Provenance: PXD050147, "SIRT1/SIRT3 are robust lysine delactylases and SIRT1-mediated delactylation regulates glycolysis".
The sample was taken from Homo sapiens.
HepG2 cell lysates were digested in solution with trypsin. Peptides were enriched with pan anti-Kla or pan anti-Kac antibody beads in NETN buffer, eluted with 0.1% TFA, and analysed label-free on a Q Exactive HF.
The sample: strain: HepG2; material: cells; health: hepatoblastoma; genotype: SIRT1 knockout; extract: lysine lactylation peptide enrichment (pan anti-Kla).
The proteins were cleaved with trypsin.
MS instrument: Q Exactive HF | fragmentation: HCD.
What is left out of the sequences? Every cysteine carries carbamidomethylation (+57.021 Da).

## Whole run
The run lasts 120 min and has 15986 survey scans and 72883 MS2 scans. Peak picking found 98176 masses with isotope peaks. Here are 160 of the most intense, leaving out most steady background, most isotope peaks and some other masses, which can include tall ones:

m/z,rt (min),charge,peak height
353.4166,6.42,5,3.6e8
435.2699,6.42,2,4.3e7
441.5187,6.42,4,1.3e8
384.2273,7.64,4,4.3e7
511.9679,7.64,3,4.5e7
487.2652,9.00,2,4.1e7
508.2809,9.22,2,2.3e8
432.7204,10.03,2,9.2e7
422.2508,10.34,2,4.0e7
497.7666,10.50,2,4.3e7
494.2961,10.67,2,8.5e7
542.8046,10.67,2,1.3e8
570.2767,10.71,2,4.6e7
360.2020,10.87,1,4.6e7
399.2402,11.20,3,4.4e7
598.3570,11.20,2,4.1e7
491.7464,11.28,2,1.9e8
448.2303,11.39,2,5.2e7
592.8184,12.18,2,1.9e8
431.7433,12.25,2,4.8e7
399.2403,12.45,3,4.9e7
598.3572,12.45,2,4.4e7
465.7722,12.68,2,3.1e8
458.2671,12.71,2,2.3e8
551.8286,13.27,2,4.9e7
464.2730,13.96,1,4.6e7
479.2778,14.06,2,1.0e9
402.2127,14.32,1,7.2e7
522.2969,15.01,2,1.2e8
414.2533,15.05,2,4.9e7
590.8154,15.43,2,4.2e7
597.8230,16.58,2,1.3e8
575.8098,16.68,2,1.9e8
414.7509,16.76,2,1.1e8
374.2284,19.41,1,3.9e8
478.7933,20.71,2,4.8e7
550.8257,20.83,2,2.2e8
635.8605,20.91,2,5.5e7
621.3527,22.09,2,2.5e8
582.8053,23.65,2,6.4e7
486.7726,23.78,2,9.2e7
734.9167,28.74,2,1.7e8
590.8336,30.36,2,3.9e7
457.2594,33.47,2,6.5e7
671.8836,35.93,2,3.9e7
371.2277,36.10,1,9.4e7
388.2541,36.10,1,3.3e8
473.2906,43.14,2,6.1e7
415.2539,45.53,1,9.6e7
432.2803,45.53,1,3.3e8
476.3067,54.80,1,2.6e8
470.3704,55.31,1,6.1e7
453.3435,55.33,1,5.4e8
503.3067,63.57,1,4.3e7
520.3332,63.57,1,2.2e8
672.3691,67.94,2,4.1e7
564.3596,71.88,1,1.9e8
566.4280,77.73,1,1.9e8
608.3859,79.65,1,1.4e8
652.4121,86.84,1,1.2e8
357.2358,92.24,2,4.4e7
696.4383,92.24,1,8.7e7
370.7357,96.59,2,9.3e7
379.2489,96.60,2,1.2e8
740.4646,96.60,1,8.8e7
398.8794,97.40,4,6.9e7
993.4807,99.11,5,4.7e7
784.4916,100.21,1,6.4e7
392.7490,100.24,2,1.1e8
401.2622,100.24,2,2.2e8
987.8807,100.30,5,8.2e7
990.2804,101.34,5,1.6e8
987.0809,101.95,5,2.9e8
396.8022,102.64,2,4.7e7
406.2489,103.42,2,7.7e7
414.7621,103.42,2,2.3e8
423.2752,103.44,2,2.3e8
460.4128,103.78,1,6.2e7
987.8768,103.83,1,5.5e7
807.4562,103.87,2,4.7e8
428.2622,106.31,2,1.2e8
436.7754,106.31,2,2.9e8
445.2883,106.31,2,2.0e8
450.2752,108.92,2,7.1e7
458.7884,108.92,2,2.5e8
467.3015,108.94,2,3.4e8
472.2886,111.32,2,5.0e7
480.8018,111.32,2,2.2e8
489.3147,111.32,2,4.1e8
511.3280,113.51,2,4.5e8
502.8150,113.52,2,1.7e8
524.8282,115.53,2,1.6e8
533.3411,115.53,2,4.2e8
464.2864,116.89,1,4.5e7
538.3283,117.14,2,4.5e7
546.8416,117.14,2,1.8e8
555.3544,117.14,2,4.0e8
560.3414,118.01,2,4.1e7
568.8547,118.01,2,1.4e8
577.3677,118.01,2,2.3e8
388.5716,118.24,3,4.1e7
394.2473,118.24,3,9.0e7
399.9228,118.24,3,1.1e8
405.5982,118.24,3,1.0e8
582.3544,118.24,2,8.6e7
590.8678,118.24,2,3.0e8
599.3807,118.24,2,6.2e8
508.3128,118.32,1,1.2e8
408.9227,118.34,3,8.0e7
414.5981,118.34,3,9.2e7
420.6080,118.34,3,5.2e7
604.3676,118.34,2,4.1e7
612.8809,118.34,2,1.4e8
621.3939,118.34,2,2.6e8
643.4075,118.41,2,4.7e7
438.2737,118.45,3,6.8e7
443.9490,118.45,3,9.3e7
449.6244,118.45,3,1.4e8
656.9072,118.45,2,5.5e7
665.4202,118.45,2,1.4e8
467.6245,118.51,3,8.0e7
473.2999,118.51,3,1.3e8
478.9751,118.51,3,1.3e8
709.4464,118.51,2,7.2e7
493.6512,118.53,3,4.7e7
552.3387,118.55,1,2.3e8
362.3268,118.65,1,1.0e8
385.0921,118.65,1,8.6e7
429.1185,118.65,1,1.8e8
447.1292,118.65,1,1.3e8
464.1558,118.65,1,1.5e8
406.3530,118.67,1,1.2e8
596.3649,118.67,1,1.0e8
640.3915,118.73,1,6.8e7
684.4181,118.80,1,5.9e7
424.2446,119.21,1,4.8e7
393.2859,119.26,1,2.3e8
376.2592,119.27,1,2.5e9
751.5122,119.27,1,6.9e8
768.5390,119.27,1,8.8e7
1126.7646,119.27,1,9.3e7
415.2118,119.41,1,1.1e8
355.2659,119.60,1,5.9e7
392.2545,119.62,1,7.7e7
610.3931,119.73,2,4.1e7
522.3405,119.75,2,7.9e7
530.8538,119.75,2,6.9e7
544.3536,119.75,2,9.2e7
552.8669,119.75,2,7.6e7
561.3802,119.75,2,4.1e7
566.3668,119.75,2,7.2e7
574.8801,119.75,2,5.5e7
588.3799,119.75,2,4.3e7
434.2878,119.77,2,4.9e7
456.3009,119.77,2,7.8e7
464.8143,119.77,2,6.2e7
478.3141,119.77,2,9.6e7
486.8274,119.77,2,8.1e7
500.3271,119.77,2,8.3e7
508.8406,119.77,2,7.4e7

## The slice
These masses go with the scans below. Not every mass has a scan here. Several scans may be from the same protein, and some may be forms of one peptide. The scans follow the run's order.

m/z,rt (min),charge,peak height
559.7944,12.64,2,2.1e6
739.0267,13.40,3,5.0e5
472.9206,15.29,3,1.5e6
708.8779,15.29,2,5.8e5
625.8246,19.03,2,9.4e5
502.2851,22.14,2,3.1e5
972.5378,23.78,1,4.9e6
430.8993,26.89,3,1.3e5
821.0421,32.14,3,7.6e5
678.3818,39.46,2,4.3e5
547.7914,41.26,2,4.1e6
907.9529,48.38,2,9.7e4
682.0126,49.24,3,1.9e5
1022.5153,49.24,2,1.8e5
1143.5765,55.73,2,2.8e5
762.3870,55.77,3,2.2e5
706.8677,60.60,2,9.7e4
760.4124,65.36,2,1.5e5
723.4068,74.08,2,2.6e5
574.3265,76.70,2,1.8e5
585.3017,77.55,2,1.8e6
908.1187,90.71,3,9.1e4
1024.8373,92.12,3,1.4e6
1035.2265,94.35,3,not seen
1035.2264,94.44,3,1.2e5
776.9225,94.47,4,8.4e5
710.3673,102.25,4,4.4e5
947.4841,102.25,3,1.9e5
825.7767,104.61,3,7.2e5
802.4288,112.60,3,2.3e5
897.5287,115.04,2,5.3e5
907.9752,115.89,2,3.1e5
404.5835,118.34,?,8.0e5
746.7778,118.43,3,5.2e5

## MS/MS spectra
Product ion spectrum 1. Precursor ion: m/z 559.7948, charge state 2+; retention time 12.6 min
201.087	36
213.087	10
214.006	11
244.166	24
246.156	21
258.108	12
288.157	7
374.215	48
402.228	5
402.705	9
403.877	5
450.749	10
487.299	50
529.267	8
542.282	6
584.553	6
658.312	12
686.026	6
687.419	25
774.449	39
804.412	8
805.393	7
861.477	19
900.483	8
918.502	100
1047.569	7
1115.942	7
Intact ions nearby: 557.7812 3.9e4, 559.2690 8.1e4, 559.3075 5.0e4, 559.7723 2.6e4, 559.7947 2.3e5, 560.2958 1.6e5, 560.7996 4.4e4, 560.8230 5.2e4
Peak annotations:
246.16,y2
374.22,y3
487.30,y4
687.42,y5
774.45,y6
861.48,y7
918.50,y8
201.09,b2
258.11,b3
900.48,y8-H2O
450.75,y8-H2O++
288.16,internal SK(lac)
What it could be:
#1 AEGSSK(lac)IQAR (confidence 0.75)
Protein: ELL-associated factor 1 (EAF1, Q96JC9), if the peptide is right

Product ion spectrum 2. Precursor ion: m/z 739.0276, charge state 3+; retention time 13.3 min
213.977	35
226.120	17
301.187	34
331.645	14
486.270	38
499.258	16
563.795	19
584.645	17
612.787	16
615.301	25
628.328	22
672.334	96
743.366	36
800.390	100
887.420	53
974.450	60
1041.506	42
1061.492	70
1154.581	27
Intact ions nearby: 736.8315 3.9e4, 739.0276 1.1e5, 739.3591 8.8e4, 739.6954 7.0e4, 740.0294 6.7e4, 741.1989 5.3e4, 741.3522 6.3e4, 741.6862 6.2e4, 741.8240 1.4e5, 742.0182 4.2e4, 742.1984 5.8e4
Peak annotations:
301.19,y3
486.27,y5
615.30,y6
672.33,y7
743.37,y8
800.39,y9
887.42,y10
974.45,y11
1061.49,y12
628.33,b5
1041.51,b10
1154.58,b11
226.12,b2-H2O
612.79,b12-NH3++
What it could be:
#1 KDPSK(lac)NQGGGLSSSGAGEGQGPK (confidence 0.75)
Protein: Bifunctional glutamate/proline--tRNA ligase (EPRS1, P07814), if the peptide is right

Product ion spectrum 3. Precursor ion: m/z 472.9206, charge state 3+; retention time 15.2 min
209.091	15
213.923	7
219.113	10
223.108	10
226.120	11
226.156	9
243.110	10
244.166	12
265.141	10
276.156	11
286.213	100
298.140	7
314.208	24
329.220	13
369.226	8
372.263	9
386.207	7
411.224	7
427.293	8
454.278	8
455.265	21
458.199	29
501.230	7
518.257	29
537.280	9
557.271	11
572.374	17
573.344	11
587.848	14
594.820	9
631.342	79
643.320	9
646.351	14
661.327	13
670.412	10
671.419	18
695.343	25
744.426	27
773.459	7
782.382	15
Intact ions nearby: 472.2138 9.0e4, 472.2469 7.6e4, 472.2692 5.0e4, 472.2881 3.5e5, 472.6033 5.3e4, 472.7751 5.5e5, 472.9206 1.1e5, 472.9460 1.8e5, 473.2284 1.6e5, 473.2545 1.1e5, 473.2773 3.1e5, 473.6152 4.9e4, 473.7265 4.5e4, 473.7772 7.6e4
Peak annotations:
573.34,y5
773.46,y6
458.20,b4
557.27,b5
314.21,y3-NH3
What it could be:
#1 GRDEVSK(lac)NQALK (confidence 0.35)
Protein: Protein CDV3 homolog (CDV3, Q9UKY7), if the peptide is right

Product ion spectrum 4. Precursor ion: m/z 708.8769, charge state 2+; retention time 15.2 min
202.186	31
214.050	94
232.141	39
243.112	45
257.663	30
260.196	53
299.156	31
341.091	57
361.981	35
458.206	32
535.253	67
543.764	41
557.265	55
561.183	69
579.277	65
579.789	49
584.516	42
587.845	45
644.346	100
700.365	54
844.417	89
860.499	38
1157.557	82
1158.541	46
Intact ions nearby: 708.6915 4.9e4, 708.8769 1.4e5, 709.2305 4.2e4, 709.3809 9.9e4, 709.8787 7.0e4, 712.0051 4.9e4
Peak annotations:
260.20,y2
860.50,y7
458.21,b4
557.27,b5
844.42,b7
543.76,b9++
1157.56,b10
579.28,b10++
535.25,b9-NH3++
700.37,parent-NH3++
What it could be:
#1 GRDEVSK(lac)NQALK (confidence 0.40)
Protein: Protein CDV3 homolog (CDV3, Q9UKY7), if the peptide is right

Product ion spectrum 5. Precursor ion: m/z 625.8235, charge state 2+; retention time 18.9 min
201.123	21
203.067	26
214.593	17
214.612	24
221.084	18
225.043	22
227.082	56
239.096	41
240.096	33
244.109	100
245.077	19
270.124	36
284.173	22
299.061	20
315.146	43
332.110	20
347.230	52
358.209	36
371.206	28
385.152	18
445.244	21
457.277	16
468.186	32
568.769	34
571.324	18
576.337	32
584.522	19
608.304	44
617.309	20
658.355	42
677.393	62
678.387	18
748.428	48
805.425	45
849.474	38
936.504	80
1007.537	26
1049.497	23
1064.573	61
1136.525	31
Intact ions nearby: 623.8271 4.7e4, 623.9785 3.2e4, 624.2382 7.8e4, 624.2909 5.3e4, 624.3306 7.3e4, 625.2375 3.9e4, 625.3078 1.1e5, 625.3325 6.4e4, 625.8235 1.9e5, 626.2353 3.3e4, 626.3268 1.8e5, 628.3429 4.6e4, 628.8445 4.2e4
Peak annotations:
347.23,y2
576.34,y4
677.39,y5
748.43,y6
849.47,y7
936.50,y8
1007.54,y9
1064.57,y10
244.11,b2
315.15,b3
457.28,y3-H2O
617.31,parent-NH3++
What it could be:
#1 WGASTATTQK(lac)K (confidence 0.80)
#2 WGASTATTQKK(lac) (confidence 0.10)
Protein: Apoptotic chromatin condensation inducer in the nucleus (ACIN1, Q9UKV3)

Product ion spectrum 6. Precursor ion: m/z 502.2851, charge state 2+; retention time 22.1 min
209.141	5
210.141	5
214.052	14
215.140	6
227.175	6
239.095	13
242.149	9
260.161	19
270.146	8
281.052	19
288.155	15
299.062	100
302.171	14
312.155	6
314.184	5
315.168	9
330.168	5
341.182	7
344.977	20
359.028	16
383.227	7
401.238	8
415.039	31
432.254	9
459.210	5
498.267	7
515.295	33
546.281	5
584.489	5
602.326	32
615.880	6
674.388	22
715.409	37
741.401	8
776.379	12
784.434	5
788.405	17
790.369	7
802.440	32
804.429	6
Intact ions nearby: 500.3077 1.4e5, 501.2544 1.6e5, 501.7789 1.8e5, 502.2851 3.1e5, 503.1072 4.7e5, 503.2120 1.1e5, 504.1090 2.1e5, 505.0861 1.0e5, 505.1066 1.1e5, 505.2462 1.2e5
Peak annotations:
515.30,y5
602.33,y6
715.41,y7
802.44,y8
288.16,b2
401.24,b3
498.27,y5-NH3
784.43,y8-H2O
270.15,b2-H2O
383.23,b3-H2O
260.16,a2
341.18,internal SPGV
What it could be:
#1 K(lac)SLSPGVSR at M+1 (confidence 0.90)
Protein: Apoptotic chromatin condensation inducer in the nucleus (ACIN1, Q9UKV3)

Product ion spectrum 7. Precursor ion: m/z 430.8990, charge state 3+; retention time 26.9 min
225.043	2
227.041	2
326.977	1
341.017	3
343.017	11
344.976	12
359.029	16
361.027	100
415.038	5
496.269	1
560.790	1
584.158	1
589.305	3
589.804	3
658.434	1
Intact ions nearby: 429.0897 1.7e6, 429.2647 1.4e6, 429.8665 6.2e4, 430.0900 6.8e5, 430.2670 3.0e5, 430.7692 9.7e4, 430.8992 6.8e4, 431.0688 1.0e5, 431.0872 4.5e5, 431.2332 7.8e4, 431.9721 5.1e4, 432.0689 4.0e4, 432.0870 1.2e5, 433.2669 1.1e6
Peak annotations:
496.27,y7++
560.79,y8++
589.31,y9++
589.80,y9++ 13C
What it could be:
#1 LGESFEK(lac)RPR (confidence 0.30)
Protein: ELL-associated factor 1 (EAF1, Q96JC9), if the peptide is right

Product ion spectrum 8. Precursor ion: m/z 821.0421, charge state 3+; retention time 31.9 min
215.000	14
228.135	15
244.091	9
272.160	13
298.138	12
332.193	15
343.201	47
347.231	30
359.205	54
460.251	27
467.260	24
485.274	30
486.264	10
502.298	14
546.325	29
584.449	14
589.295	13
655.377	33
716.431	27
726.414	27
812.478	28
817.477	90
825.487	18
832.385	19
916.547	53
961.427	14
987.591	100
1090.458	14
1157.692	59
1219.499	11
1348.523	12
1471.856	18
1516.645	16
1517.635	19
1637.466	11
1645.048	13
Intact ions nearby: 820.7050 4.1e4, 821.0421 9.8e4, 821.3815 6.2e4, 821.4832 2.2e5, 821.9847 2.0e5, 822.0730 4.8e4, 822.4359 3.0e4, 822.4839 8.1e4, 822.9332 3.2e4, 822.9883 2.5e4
Peak annotations:
359.21,y3
460.25,y4
589.30,y5
832.39,y7
961.43,y8
1090.46,y9
1219.50,y10
1516.65,y13
343.20,b3
272.16,b5++
298.14,internal PAE
What it could be:
#1 AAK(lac)LSEGSQPAEEEEDQETPSR at M+1 (confidence 0.40)
Protein: Apoptotic chromatin condensation inducer in the nucleus (ACIN1, Q9UKV3), if the peptide is right

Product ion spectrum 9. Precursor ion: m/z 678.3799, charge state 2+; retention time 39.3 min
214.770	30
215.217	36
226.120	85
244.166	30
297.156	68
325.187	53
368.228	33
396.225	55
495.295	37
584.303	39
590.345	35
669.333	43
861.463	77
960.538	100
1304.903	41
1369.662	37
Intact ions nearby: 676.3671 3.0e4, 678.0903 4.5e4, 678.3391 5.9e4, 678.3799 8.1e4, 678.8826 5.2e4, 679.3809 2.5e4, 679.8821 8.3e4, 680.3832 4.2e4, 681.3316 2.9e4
Peak annotations:
590.35,y5
861.46,y8
960.54,y9
297.16,b3
396.23,b4
495.30,b5
368.23,a4
226.12,internal PQ
325.19,internal PQV
What it could be:
#1 APQVVAEAAK(lac)TAK (confidence 0.35)
Protein: H/ACA ribonucleoprotein complex subunit DKC1 (DKC1, O60832), if the peptide is right

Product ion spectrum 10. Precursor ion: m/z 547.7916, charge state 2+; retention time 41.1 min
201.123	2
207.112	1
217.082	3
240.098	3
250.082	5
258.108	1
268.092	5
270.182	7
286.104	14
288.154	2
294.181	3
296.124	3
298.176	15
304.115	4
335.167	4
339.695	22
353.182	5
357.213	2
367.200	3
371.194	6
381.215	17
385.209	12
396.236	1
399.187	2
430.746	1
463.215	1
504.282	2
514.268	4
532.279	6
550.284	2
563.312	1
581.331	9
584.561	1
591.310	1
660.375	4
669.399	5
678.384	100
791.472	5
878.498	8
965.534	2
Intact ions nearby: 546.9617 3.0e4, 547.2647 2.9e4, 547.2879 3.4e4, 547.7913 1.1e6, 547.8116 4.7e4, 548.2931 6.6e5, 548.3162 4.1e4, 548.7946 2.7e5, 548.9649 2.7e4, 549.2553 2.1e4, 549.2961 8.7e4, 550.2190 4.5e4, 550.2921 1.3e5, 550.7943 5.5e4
Peak annotations:
294.18,y2
381.22,y3
581.33,y4
678.38,y5
339.70,y5++
791.47,y6
396.24,y6++
878.50,y7
965.53,y8
217.08,b2
304.12,b3
563.31,y4-H2O
660.38,y5-H2O
430.75,y7-H2O++
286.10,b3-H2O
399.19,b4-H2O
201.12,internal SL
270.18,internal PK(lac)-CO
288.15,internal K(lac)S
298.18,internal PK(lac)
367.20,internal PK(lac)S-H2O
385.21,internal PK(lac)S
532.28,internal PK(lac)SF
What it could be:
#1 ESSLPK(lac)SFK (confidence 0.75)
Protein: Apoptotic chromatin condensation inducer in the nucleus (ACIN1, Q9UKV3), if the peptide is right

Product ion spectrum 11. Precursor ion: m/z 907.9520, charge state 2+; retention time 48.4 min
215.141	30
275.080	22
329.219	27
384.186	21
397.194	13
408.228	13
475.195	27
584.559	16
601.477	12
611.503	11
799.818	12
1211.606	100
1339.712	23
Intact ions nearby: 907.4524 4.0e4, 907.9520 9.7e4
Peak annotations:
1211.61,y11
1339.71,y12
275.08,b2
475.20,b3
329.22,internal K(lac)K
What it could be:
#1 NCK(lac)KPAEYGYVSLGR at M+1 (confidence 0.40)
Protein: CCAAT/enhancer-binding protein beta (CEBPB, P17676), if the peptide is right

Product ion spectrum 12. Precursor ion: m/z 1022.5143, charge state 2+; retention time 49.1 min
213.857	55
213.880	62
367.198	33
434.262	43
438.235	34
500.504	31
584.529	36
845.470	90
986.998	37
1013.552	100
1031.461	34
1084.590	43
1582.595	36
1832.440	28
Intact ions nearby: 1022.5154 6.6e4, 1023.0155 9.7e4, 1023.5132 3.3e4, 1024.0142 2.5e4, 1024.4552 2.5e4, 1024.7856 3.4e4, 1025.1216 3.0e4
Peak annotations:
434.26,y3
845.47,y7
1013.55,y9
1084.59,y10
987.00,y19++
367.20,b4
438.24,b5
1031.46,b11
What it could be:
#1 APPTACYAGAAPAPSQVK(lac)SK (confidence 0.30)
#2 APPTACYAGAAPAPSQVKSK(lac) (confidence 0.05)
Protein: CCAAT/enhancer-binding protein beta (CEBPB, P17676), if the peptide is right

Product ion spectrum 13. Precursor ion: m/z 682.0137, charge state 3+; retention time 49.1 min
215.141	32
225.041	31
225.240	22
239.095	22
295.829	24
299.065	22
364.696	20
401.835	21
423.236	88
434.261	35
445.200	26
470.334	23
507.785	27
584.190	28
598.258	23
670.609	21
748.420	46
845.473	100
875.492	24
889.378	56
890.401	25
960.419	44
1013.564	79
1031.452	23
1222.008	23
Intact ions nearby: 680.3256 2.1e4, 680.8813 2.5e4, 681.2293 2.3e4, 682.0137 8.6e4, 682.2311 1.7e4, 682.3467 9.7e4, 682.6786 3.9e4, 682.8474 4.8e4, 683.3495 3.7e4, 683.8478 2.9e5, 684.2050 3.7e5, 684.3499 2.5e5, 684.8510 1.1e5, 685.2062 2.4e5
Peak annotations:
434.26,y3
748.42,y6
845.47,y7
423.24,y7++
1013.56,y9
598.26,b6
889.38,b9
960.42,b10
1031.45,b11
What it could be:
#1 APPTACYAGAAPAPSQVK(lac)SK (confidence 0.40)
Protein: CCAAT/enhancer-binding protein beta (CEBPB, P17676), if the peptide is right

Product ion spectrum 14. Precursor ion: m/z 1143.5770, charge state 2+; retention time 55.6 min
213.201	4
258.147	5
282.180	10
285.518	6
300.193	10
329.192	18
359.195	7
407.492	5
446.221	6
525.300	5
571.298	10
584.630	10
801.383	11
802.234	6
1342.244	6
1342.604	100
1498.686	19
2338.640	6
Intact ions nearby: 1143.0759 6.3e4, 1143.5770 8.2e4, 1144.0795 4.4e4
Peak annotations:
329.19,y3
571.30,y6
801.38,y8
1342.60,y14
1498.69,y16
300.19,b3
282.18,b3-H2O
258.15,internal VSA
359.20,internal VSAT
What it could be:
#1 ISVVSATKGVPAGNSDTEGGQPGR at M+2 (confidence 0.90)
Protein: Apoptotic chromatin condensation inducer in the nucleus (ACIN1, Q9UKV3)

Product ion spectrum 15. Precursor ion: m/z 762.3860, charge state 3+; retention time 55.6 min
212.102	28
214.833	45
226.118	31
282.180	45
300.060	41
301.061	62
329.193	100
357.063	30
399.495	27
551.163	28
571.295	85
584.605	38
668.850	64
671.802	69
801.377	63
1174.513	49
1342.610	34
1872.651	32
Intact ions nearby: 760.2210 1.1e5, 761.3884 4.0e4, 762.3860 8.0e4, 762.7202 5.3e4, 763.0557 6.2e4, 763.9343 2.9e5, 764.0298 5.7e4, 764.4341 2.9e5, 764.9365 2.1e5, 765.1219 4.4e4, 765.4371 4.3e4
Peak annotations:
329.19,y3
571.30,y6
801.38,y8
1174.51,y12
1342.61,y14
671.80,y14++
282.18,b3-H2O
226.12,internal QP
What it could be:
#1 ISVVSATKGVPAGNSDTEGGQPGR at M+1 (confidence 0.60)
Protein: Apoptotic chromatin condensation inducer in the nucleus (ACIN1, Q9UKV3), if the peptide is right

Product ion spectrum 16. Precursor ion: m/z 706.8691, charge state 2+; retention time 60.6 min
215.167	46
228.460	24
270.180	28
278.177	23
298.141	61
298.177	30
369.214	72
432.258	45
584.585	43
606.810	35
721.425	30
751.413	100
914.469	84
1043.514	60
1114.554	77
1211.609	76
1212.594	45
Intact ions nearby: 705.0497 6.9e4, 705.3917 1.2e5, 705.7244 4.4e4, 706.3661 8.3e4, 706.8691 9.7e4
Peak annotations:
432.26,y4
751.41,y7
914.47,y8
1043.51,y9
1114.55,y10
1211.61,y11
298.18,b2
369.21,b3
270.18,a2
298.14,internal PAE
What it could be:
#1 K(lac)PAEYGYVSLGR at M+1 (confidence 0.90)
Protein: CCAAT/enhancer-binding protein beta (CEBPB, P17676)

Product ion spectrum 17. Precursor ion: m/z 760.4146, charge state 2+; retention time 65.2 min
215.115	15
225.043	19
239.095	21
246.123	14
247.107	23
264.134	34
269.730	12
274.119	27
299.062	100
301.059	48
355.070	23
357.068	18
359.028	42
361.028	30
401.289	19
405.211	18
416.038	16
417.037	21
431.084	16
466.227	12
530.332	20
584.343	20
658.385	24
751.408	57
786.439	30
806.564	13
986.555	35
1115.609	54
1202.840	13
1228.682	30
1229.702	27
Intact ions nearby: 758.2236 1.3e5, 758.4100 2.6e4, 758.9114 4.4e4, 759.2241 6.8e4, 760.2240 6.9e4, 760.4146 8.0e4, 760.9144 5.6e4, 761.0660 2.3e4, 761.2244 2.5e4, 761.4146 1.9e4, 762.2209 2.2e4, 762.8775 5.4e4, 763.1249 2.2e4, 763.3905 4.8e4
Peak annotations:
401.29,y3
530.33,y4
658.39,y5
786.44,y6
986.56,y7
1115.61,y8
1228.68,y9
405.21,b3
274.12,b2-H2O
264.13,a2
751.41,parent-H2O++
What it could be:
#1 QYLEK(lac)QQELLR (confidence 0.75)
Protein: Apoptotic chromatin condensation inducer in the nucleus (ACIN1, Q9UKV3), if the peptide is right

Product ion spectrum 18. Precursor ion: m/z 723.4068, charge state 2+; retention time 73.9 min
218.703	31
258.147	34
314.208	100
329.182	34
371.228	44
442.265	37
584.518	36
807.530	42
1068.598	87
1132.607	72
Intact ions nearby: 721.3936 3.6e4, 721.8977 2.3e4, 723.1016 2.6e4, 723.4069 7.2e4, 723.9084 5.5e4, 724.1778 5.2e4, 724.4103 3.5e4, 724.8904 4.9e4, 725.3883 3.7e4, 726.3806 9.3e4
Peak annotations:
1132.61,y10
314.21,b2
371.23,b3
442.27,b4
258.15,y2-NH3
1068.60,y10-CH4SO
329.18,internal K(lac)GA
What it could be:
#1 LK(lac)GALM(ox)LENLQK (confidence 0.40)
Protein: Apoptotic chromatin condensation inducer in the nucleus (ACIN1, Q9UKV3), if the peptide is right

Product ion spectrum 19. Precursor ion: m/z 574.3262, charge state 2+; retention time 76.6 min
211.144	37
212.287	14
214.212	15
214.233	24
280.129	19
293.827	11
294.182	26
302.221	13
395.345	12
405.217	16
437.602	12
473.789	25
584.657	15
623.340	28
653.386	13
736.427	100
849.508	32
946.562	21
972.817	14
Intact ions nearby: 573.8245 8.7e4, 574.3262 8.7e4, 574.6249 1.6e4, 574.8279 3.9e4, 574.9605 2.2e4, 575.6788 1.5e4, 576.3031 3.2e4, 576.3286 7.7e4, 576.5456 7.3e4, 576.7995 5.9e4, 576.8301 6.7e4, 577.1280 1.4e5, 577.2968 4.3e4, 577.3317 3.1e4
Peak annotations:
294.18,y2
623.34,y4
736.43,y5
849.51,y6
946.56,y7
473.79,y7++
405.22,y3-H2O
280.13,b3-H2O
211.14,internal PI
653.39,internal PILK(lac)E
What it could be:
#1 EAPILK(lac)EFK at M+1 (confidence 0.90)
Protein: Apoptotic chromatin condensation inducer in the nucleus (ACIN1, Q9UKV3)

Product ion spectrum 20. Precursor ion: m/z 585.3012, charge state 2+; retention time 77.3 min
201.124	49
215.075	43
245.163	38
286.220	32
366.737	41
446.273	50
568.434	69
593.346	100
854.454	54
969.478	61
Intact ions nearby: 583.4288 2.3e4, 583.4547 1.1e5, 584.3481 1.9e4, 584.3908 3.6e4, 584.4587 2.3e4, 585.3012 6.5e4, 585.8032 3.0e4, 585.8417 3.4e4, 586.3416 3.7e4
Peak annotations:
446.27,y3
593.35,y4
854.45,y6
969.48,y7
201.12,b2
What it could be:
#1 SLDNFFAK(lac)R (confidence 0.90)
Protein: Protein CDV3 homolog (CDV3, Q9UKY7)

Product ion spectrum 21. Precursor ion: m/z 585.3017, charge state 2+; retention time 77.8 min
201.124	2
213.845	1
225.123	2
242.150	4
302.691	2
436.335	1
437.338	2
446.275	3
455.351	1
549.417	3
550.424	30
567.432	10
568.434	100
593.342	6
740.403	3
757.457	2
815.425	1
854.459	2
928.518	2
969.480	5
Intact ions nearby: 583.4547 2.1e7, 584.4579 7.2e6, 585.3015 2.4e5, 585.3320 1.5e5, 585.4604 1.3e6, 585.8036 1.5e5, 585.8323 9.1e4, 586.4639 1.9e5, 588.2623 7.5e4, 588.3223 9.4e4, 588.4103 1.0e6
Peak annotations:
446.28,y3
593.34,y4
740.40,y5
854.46,y6
969.48,y7
201.12,b2
What it could be:
#1 SLDNFFAK(lac)R (confidence 0.40)
Protein: Protein CDV3 homolog (CDV3, Q9UKY7), if the peptide is right

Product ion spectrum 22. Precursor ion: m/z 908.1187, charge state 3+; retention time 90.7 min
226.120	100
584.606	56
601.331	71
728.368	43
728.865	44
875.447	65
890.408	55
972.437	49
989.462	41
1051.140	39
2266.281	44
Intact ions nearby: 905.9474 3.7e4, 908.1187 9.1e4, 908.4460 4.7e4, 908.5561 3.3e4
Peak annotations:
601.33,y4
890.41,y6
989.46,y7
728.37,y11++
972.44,b10
226.12,internal PQ
728.87,y11++ 13C
What it could be:
#1 DPSSGQEVATPPVPQLQVCEPK(lac)ER at M+2 (confidence 0.35)
Protein: Apoptotic chromatin condensation inducer in the nucleus (ACIN1, Q9UKV3), if the peptide is right

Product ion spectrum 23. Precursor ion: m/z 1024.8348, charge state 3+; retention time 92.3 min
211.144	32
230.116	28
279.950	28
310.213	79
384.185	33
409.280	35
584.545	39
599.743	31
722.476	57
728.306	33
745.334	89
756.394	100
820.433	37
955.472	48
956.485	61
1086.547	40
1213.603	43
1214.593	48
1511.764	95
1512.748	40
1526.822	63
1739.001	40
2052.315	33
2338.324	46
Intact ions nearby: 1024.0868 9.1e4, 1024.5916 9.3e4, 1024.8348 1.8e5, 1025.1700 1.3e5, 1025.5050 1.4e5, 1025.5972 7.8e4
Peak annotations:
1086.55,y9
1214.59,y10
1511.76,y13
756.39,y13++
384.19,b4
820.43,b8
What it could be:
#1 TPQGPPEIYSDTQFPSLQSTAK(lac)HVESR (confidence 0.35)
Protein: Protein CDV3 homolog (CDV3, Q9UKY7), if the peptide is right

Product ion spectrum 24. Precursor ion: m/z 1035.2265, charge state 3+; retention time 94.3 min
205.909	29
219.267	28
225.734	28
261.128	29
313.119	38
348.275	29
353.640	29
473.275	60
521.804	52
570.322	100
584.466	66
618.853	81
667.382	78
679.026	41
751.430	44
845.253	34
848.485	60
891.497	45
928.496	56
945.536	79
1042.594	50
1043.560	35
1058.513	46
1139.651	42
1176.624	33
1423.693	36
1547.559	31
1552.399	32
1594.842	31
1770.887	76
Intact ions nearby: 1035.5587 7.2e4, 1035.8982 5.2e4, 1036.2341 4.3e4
Peak annotations:
751.43,y7
848.49,y8
945.54,y9
473.28,y9++
1042.59,y10
521.80,y10++
1139.65,y11
618.85,y12++
667.38,y13++
570.32,b6
891.50,b9
1423.69,b14
1770.89,b17
928.50,y9-NH3
What it could be:
#1 LGAAK(lac)GALHPGCFAPLHPPPPPPPPPAELK (confidence 0.35)
Protein: CCAAT/enhancer-binding protein beta (CEBPB, P17676), if the peptide is right

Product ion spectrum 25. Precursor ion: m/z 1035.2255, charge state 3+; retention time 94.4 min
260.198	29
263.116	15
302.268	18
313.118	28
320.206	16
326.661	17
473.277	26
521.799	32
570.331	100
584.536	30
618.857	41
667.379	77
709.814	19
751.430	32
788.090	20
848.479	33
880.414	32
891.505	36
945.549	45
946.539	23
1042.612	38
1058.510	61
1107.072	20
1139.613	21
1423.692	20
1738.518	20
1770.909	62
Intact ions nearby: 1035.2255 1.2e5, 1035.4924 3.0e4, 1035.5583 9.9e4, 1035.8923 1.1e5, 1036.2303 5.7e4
Peak annotations:
260.20,y2
751.43,y7
848.48,y8
945.55,y9
473.28,y9++
1042.61,y10
521.80,y10++
618.86,y12++
667.38,y13++
1107.07,y21++
570.33,b6
891.51,b9
1423.69,b14
1770.91,b17
What it could be:
#1 LGAAK(lac)GALHPGCFAPLHPPPPPPPPPAELK (confidence 0.30)
Protein: CCAAT/enhancer-binding protein beta (CEBPB, P17676), if the peptide is right

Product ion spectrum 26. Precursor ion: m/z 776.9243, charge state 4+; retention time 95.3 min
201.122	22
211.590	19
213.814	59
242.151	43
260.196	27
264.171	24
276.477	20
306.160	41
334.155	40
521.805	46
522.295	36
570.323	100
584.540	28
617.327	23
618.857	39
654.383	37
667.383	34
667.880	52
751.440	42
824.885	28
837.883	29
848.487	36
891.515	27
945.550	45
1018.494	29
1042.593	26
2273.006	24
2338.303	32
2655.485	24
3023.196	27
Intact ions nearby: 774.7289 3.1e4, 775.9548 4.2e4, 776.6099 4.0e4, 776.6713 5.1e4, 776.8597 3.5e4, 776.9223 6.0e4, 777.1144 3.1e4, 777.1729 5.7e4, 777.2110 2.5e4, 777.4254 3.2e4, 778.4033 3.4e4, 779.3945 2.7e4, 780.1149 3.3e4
Peak annotations:
260.20,y2
654.38,y6
751.44,y7
848.49,y8
945.55,y9
1042.59,y10
521.81,y10++
618.86,y12++
667.38,y13++
242.15,b3
570.32,b6
891.52,b9
667.88,y13++ 13C
What it could be:
#1 LGAAK(lac)GALHPGCFAPLHPPPPPPPPPAELK at M+1 (confidence 0.40)
Protein: CCAAT/enhancer-binding protein beta (CEBPB, P17676), if the peptide is right

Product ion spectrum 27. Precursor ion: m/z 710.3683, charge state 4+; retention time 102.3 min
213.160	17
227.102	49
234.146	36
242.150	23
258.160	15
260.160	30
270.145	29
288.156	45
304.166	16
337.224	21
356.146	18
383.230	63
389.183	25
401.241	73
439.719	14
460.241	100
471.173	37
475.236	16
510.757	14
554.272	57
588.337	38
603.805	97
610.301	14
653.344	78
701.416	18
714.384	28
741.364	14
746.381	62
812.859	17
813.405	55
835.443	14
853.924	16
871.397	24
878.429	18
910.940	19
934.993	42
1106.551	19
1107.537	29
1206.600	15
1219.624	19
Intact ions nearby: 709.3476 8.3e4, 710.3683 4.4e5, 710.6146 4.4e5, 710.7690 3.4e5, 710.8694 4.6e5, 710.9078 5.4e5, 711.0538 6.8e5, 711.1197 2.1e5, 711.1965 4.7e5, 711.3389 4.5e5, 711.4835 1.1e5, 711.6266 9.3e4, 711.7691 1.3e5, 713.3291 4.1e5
Peak annotations:
234.15,y2
460.24,y4
588.34,y5
701.42,y6
714.38,y12++
934.99,y16++
1106.55,y19++
1219.62,y21++
813.41,y21+++
288.16,b2
401.24,b3
871.40,b7
270.15,b2-H2O
383.23,b3-H2O
610.30,b5-NH3
260.16,a2
227.10,internal PE
242.15,internal IQ
356.15,internal PEE
471.17,internal PEED
What it could be:
#1 K(lac)SLPEEDVAEIQHAEEFLIKPESK (confidence 0.40)
Protein: H/ACA ribonucleoprotein complex subunit DKC1 (DKC1, O60832), if the peptide is right

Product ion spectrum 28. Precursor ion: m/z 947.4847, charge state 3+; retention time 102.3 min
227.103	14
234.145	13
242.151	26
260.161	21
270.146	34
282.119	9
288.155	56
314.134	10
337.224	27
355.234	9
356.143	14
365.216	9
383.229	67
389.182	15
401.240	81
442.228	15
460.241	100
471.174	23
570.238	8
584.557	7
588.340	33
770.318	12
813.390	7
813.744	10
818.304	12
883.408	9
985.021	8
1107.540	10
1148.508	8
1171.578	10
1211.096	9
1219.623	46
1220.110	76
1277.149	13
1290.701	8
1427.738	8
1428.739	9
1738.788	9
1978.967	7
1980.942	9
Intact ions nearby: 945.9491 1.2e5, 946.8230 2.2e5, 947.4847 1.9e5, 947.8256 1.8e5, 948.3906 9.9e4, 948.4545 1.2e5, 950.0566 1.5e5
Peak annotations:
234.15,y2
460.24,y4
588.34,y5
1290.70,y11
1427.74,y12
985.02,y17++
1171.58,y20++
1220.11,y21++
813.74,y21+++
288.16,b2
401.24,b3
442.23,y4-H2O
1211.10,y21-H2O++
270.15,b2-H2O
383.23,b3-H2O
260.16,a2
227.10,internal PE
314.13,internal PES
471.17,internal PEED
570.24,internal PEEDV
1428.74,y12 13C
What it could be:
#1 K(lac)SLPEEDVAEIQ(deam)HAEEFLIKPESK at M+1 (confidence 0.40)
Protein: H/ACA ribonucleoprotein complex subunit DKC1 (DKC1, O60832), if the peptide is right

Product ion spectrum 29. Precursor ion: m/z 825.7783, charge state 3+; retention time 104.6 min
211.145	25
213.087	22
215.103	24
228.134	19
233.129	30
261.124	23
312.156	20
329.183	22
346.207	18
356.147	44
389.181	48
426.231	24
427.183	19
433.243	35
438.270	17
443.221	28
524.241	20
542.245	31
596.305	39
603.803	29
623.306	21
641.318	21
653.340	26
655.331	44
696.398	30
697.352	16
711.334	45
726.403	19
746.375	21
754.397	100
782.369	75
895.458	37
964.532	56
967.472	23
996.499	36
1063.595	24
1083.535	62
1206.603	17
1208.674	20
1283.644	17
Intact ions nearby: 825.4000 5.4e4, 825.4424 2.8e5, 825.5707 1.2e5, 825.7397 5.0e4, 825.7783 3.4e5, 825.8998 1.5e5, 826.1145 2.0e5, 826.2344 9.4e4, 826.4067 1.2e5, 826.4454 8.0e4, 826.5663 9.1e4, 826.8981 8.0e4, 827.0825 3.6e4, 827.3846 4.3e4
Peak annotations:
346.21,y3
433.24,y4
596.31,y5
711.33,y6
782.37,y7
895.46,y8
996.50,y9
1083.54,y10
1283.64,y11
542.25,b5
641.32,b6
754.40,b7
964.53,b9
1063.60,b10
696.40,b12++
329.18,y3-NH3
697.35,y12-H2O++
524.24,b5-H2O
623.31,b6-H2O
726.40,a7
211.15,internal LP
228.13,internal VQ
356.15,internal PEE
438.27,internal PLVQ
655.33,internal PEESVL
What it could be:
#1 VPEESVLPLVQK(lac)STLADYSAQK at M+1 (confidence 0.90)
Protein: Apoptotic chromatin condensation inducer in the nucleus (ACIN1, Q9UKV3)

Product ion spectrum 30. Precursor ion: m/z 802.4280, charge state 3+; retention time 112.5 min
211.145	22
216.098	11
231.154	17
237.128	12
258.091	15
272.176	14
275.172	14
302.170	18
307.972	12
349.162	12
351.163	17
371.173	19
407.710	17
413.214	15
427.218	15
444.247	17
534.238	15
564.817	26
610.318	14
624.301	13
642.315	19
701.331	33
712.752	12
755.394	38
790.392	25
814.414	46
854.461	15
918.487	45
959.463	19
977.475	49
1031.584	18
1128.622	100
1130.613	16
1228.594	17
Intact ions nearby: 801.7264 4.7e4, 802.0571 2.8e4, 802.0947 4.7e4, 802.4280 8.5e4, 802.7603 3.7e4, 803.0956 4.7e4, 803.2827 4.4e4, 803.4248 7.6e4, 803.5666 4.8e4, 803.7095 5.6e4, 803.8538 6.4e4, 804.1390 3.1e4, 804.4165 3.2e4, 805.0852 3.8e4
Peak annotations:
275.17,y2
918.49,y8
1031.58,y9
1128.62,y10
564.82,y10++
302.17,b2
444.25,b4
701.33,b6
351.16,b6++
814.41,b7
407.71,b7++
977.48,b8
959.46,b16++
427.22,b4-NH3
211.15,internal LP
216.10,internal SQ
258.09,internal PC
371.17,internal PCI
534.24,internal PCIY
What it could be:
#1 TK(lac)AAPCIYWLPLTDSQIVQK at M+1 (confidence 0.90)
Protein: Apoptotic chromatin condensation inducer in the nucleus (ACIN1, Q9UKV3)

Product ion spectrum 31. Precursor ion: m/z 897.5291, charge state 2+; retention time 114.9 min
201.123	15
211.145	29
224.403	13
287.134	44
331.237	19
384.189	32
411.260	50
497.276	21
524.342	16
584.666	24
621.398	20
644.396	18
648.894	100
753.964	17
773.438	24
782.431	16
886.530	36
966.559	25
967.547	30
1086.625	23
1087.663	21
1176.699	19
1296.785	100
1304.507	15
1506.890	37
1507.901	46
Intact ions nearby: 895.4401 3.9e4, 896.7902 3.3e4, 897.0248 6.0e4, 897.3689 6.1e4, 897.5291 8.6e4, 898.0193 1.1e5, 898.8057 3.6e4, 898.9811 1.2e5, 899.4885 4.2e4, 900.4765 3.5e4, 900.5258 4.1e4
Peak annotations:
331.24,y3
644.40,y6
773.44,y7
886.53,y8
1086.63,y9
1296.79,y11
648.89,y11++
1506.89,y13
753.96,y13++
287.13,b3
384.19,b4
497.28,b5
201.12,y2-NH3
211.15,internal PL
411.26,internal PLK(lac)
524.34,internal LPLK(lac)
621.40,internal PLPLK(lac)
782.43,internal PLK(lac)IEE
1507.90,y13 13C
What it could be:
#1 SAQPLPLK(lac)IEELALAK at M+1 (confidence 0.90)
Protein: Apoptotic chromatin condensation inducer in the nucleus (ACIN1, Q9UKV3)

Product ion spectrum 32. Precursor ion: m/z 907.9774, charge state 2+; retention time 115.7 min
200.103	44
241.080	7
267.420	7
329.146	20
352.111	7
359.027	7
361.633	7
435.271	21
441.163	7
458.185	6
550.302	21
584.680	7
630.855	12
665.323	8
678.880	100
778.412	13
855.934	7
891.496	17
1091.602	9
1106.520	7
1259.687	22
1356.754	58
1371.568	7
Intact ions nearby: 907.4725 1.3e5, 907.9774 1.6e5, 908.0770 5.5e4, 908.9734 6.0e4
Peak annotations:
435.27,y3
550.30,y4
665.32,y5
778.41,y6
891.50,y7
1091.60,y8
1259.69,y10
1356.75,y11
678.88,y11++
200.10,b2
329.15,b3
458.19,b4
441.16,b4-NH3
What it could be:
#1 AQEEPPAK(lac)LLDDLFR at M+1 (confidence 0.90)
Protein: Apoptotic chromatin condensation inducer in the nucleus (ACIN1, Q9UKV3)

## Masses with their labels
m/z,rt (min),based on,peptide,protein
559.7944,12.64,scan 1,AEGSSK(lac)IQAR (uncertain),"EAF1, if the peptide is right"
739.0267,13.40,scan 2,KDPSK(lac)NQGGGLSSSGAGEGQGPK (uncertain),"EPRS1, if the peptide is right"
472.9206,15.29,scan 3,GRDEVSK(lac)NQALK (only a guess),"CDV3, if the peptide is right"
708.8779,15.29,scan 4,GRDEVSK(lac)NQALK (only a guess),"CDV3, if the peptide is right"
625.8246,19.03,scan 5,WGASTATTQK(lac)K (site uncertain),ACIN1
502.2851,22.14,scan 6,K(lac)SLSPGVSR at M+1,ACIN1
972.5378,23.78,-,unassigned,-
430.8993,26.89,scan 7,LGESFEK(lac)RPR (only a guess),"EAF1, if the peptide is right"
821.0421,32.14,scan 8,AAK(lac)LSEGSQPAEEEEDQETPSR at M+1 (only a guess),"ACIN1, if the peptide is right"
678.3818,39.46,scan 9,APQVVAEAAK(lac)TAK (only a guess),"DKC1, if the peptide is right"
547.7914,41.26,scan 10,ESSLPK(lac)SFK (uncertain),"ACIN1, if the peptide is right"
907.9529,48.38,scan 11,NCK(lac)KPAEYGYVSLGR at M+1 (only a guess),"CEBPB, if the peptide is right"
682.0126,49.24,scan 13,APPTACYAGAAPAPSQVK(lac)SK (only a guess),"CEBPB, if the peptide is right"
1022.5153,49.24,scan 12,APPTACYAGAAPAPSQVK(lac)SK (only a guess),"CEBPB, if the peptide is right"
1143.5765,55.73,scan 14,ISVVSATKGVPAGNSDTEGGQPGR at M+2,ACIN1
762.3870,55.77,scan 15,ISVVSATKGVPAGNSDTEGGQPGR at M+1 (uncertain),"ACIN1, if the peptide is right"
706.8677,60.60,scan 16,K(lac)PAEYGYVSLGR at M+1,CEBPB
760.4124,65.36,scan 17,QYLEK(lac)QQELLR (uncertain),"ACIN1, if the peptide is right"
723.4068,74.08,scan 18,LK(lac)GALM(ox)LENLQK (only a guess),"ACIN1, if the peptide is right"
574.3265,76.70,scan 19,EAPILK(lac)EFK at M+1,ACIN1
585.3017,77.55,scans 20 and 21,SLDNFFAK(lac)R,CDV3
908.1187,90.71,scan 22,DPSSGQEVATPPVPQLQVCEPK(lac)ER at M+2 (only a guess),"ACIN1, if the peptide is right"
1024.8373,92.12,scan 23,TPQGPPEIYSDTQFPSLQSTAK(lac)HVESR (only a guess),"CDV3, if the peptide is right"
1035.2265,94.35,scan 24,LGAAK(lac)GALHPGCFAPLHPPPPPPPPPAELK (only a guess),"CEBPB, if the peptide is right"
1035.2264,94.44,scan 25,LGAAK(lac)GALHPGCFAPLHPPPPPPPPPAELK (only a guess),"CEBPB, if the peptide is right"
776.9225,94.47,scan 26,LGAAK(lac)GALHPGCFAPLHPPPPPPPPPAELK at M+1 (only a guess),"CEBPB, if the peptide is right"
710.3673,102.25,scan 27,K(lac)SLPEEDVAEIQHAEEFLIKPESK (only a guess),"DKC1, if the peptide is right"
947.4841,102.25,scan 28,K(lac)SLPEEDVAEIQ(deam)HAEEFLIKPESK at M+1 (only a guess),"DKC1, if the peptide is right"
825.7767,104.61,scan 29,VPEESVLPLVQK(lac)STLADYSAQK at M+1,ACIN1
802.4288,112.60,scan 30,TK(lac)AAPCIYWLPLTDSQIVQK at M+1,ACIN1
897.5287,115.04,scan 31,SAQPLPLK(lac)IEELALAK at M+1,ACIN1
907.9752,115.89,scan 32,AQEEPPAK(lac)LLDDLFR at M+1,ACIN1
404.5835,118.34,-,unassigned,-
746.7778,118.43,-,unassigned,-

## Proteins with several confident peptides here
- Scans 5, 6, 14, 19, 29, 30, 31 and 32: 8 peptides of Apoptotic chromatin condensation inducer in the nucleus (ACIN1, Q9UKV3). These scans cover residues 297-305, 495-516, 525-540, 654-662, 824-847, 851-861, 1202-1216 and 1218-1237 of its 1341 residues. Scans 8, 10, 15, 17, 18 and 22 may belong here too.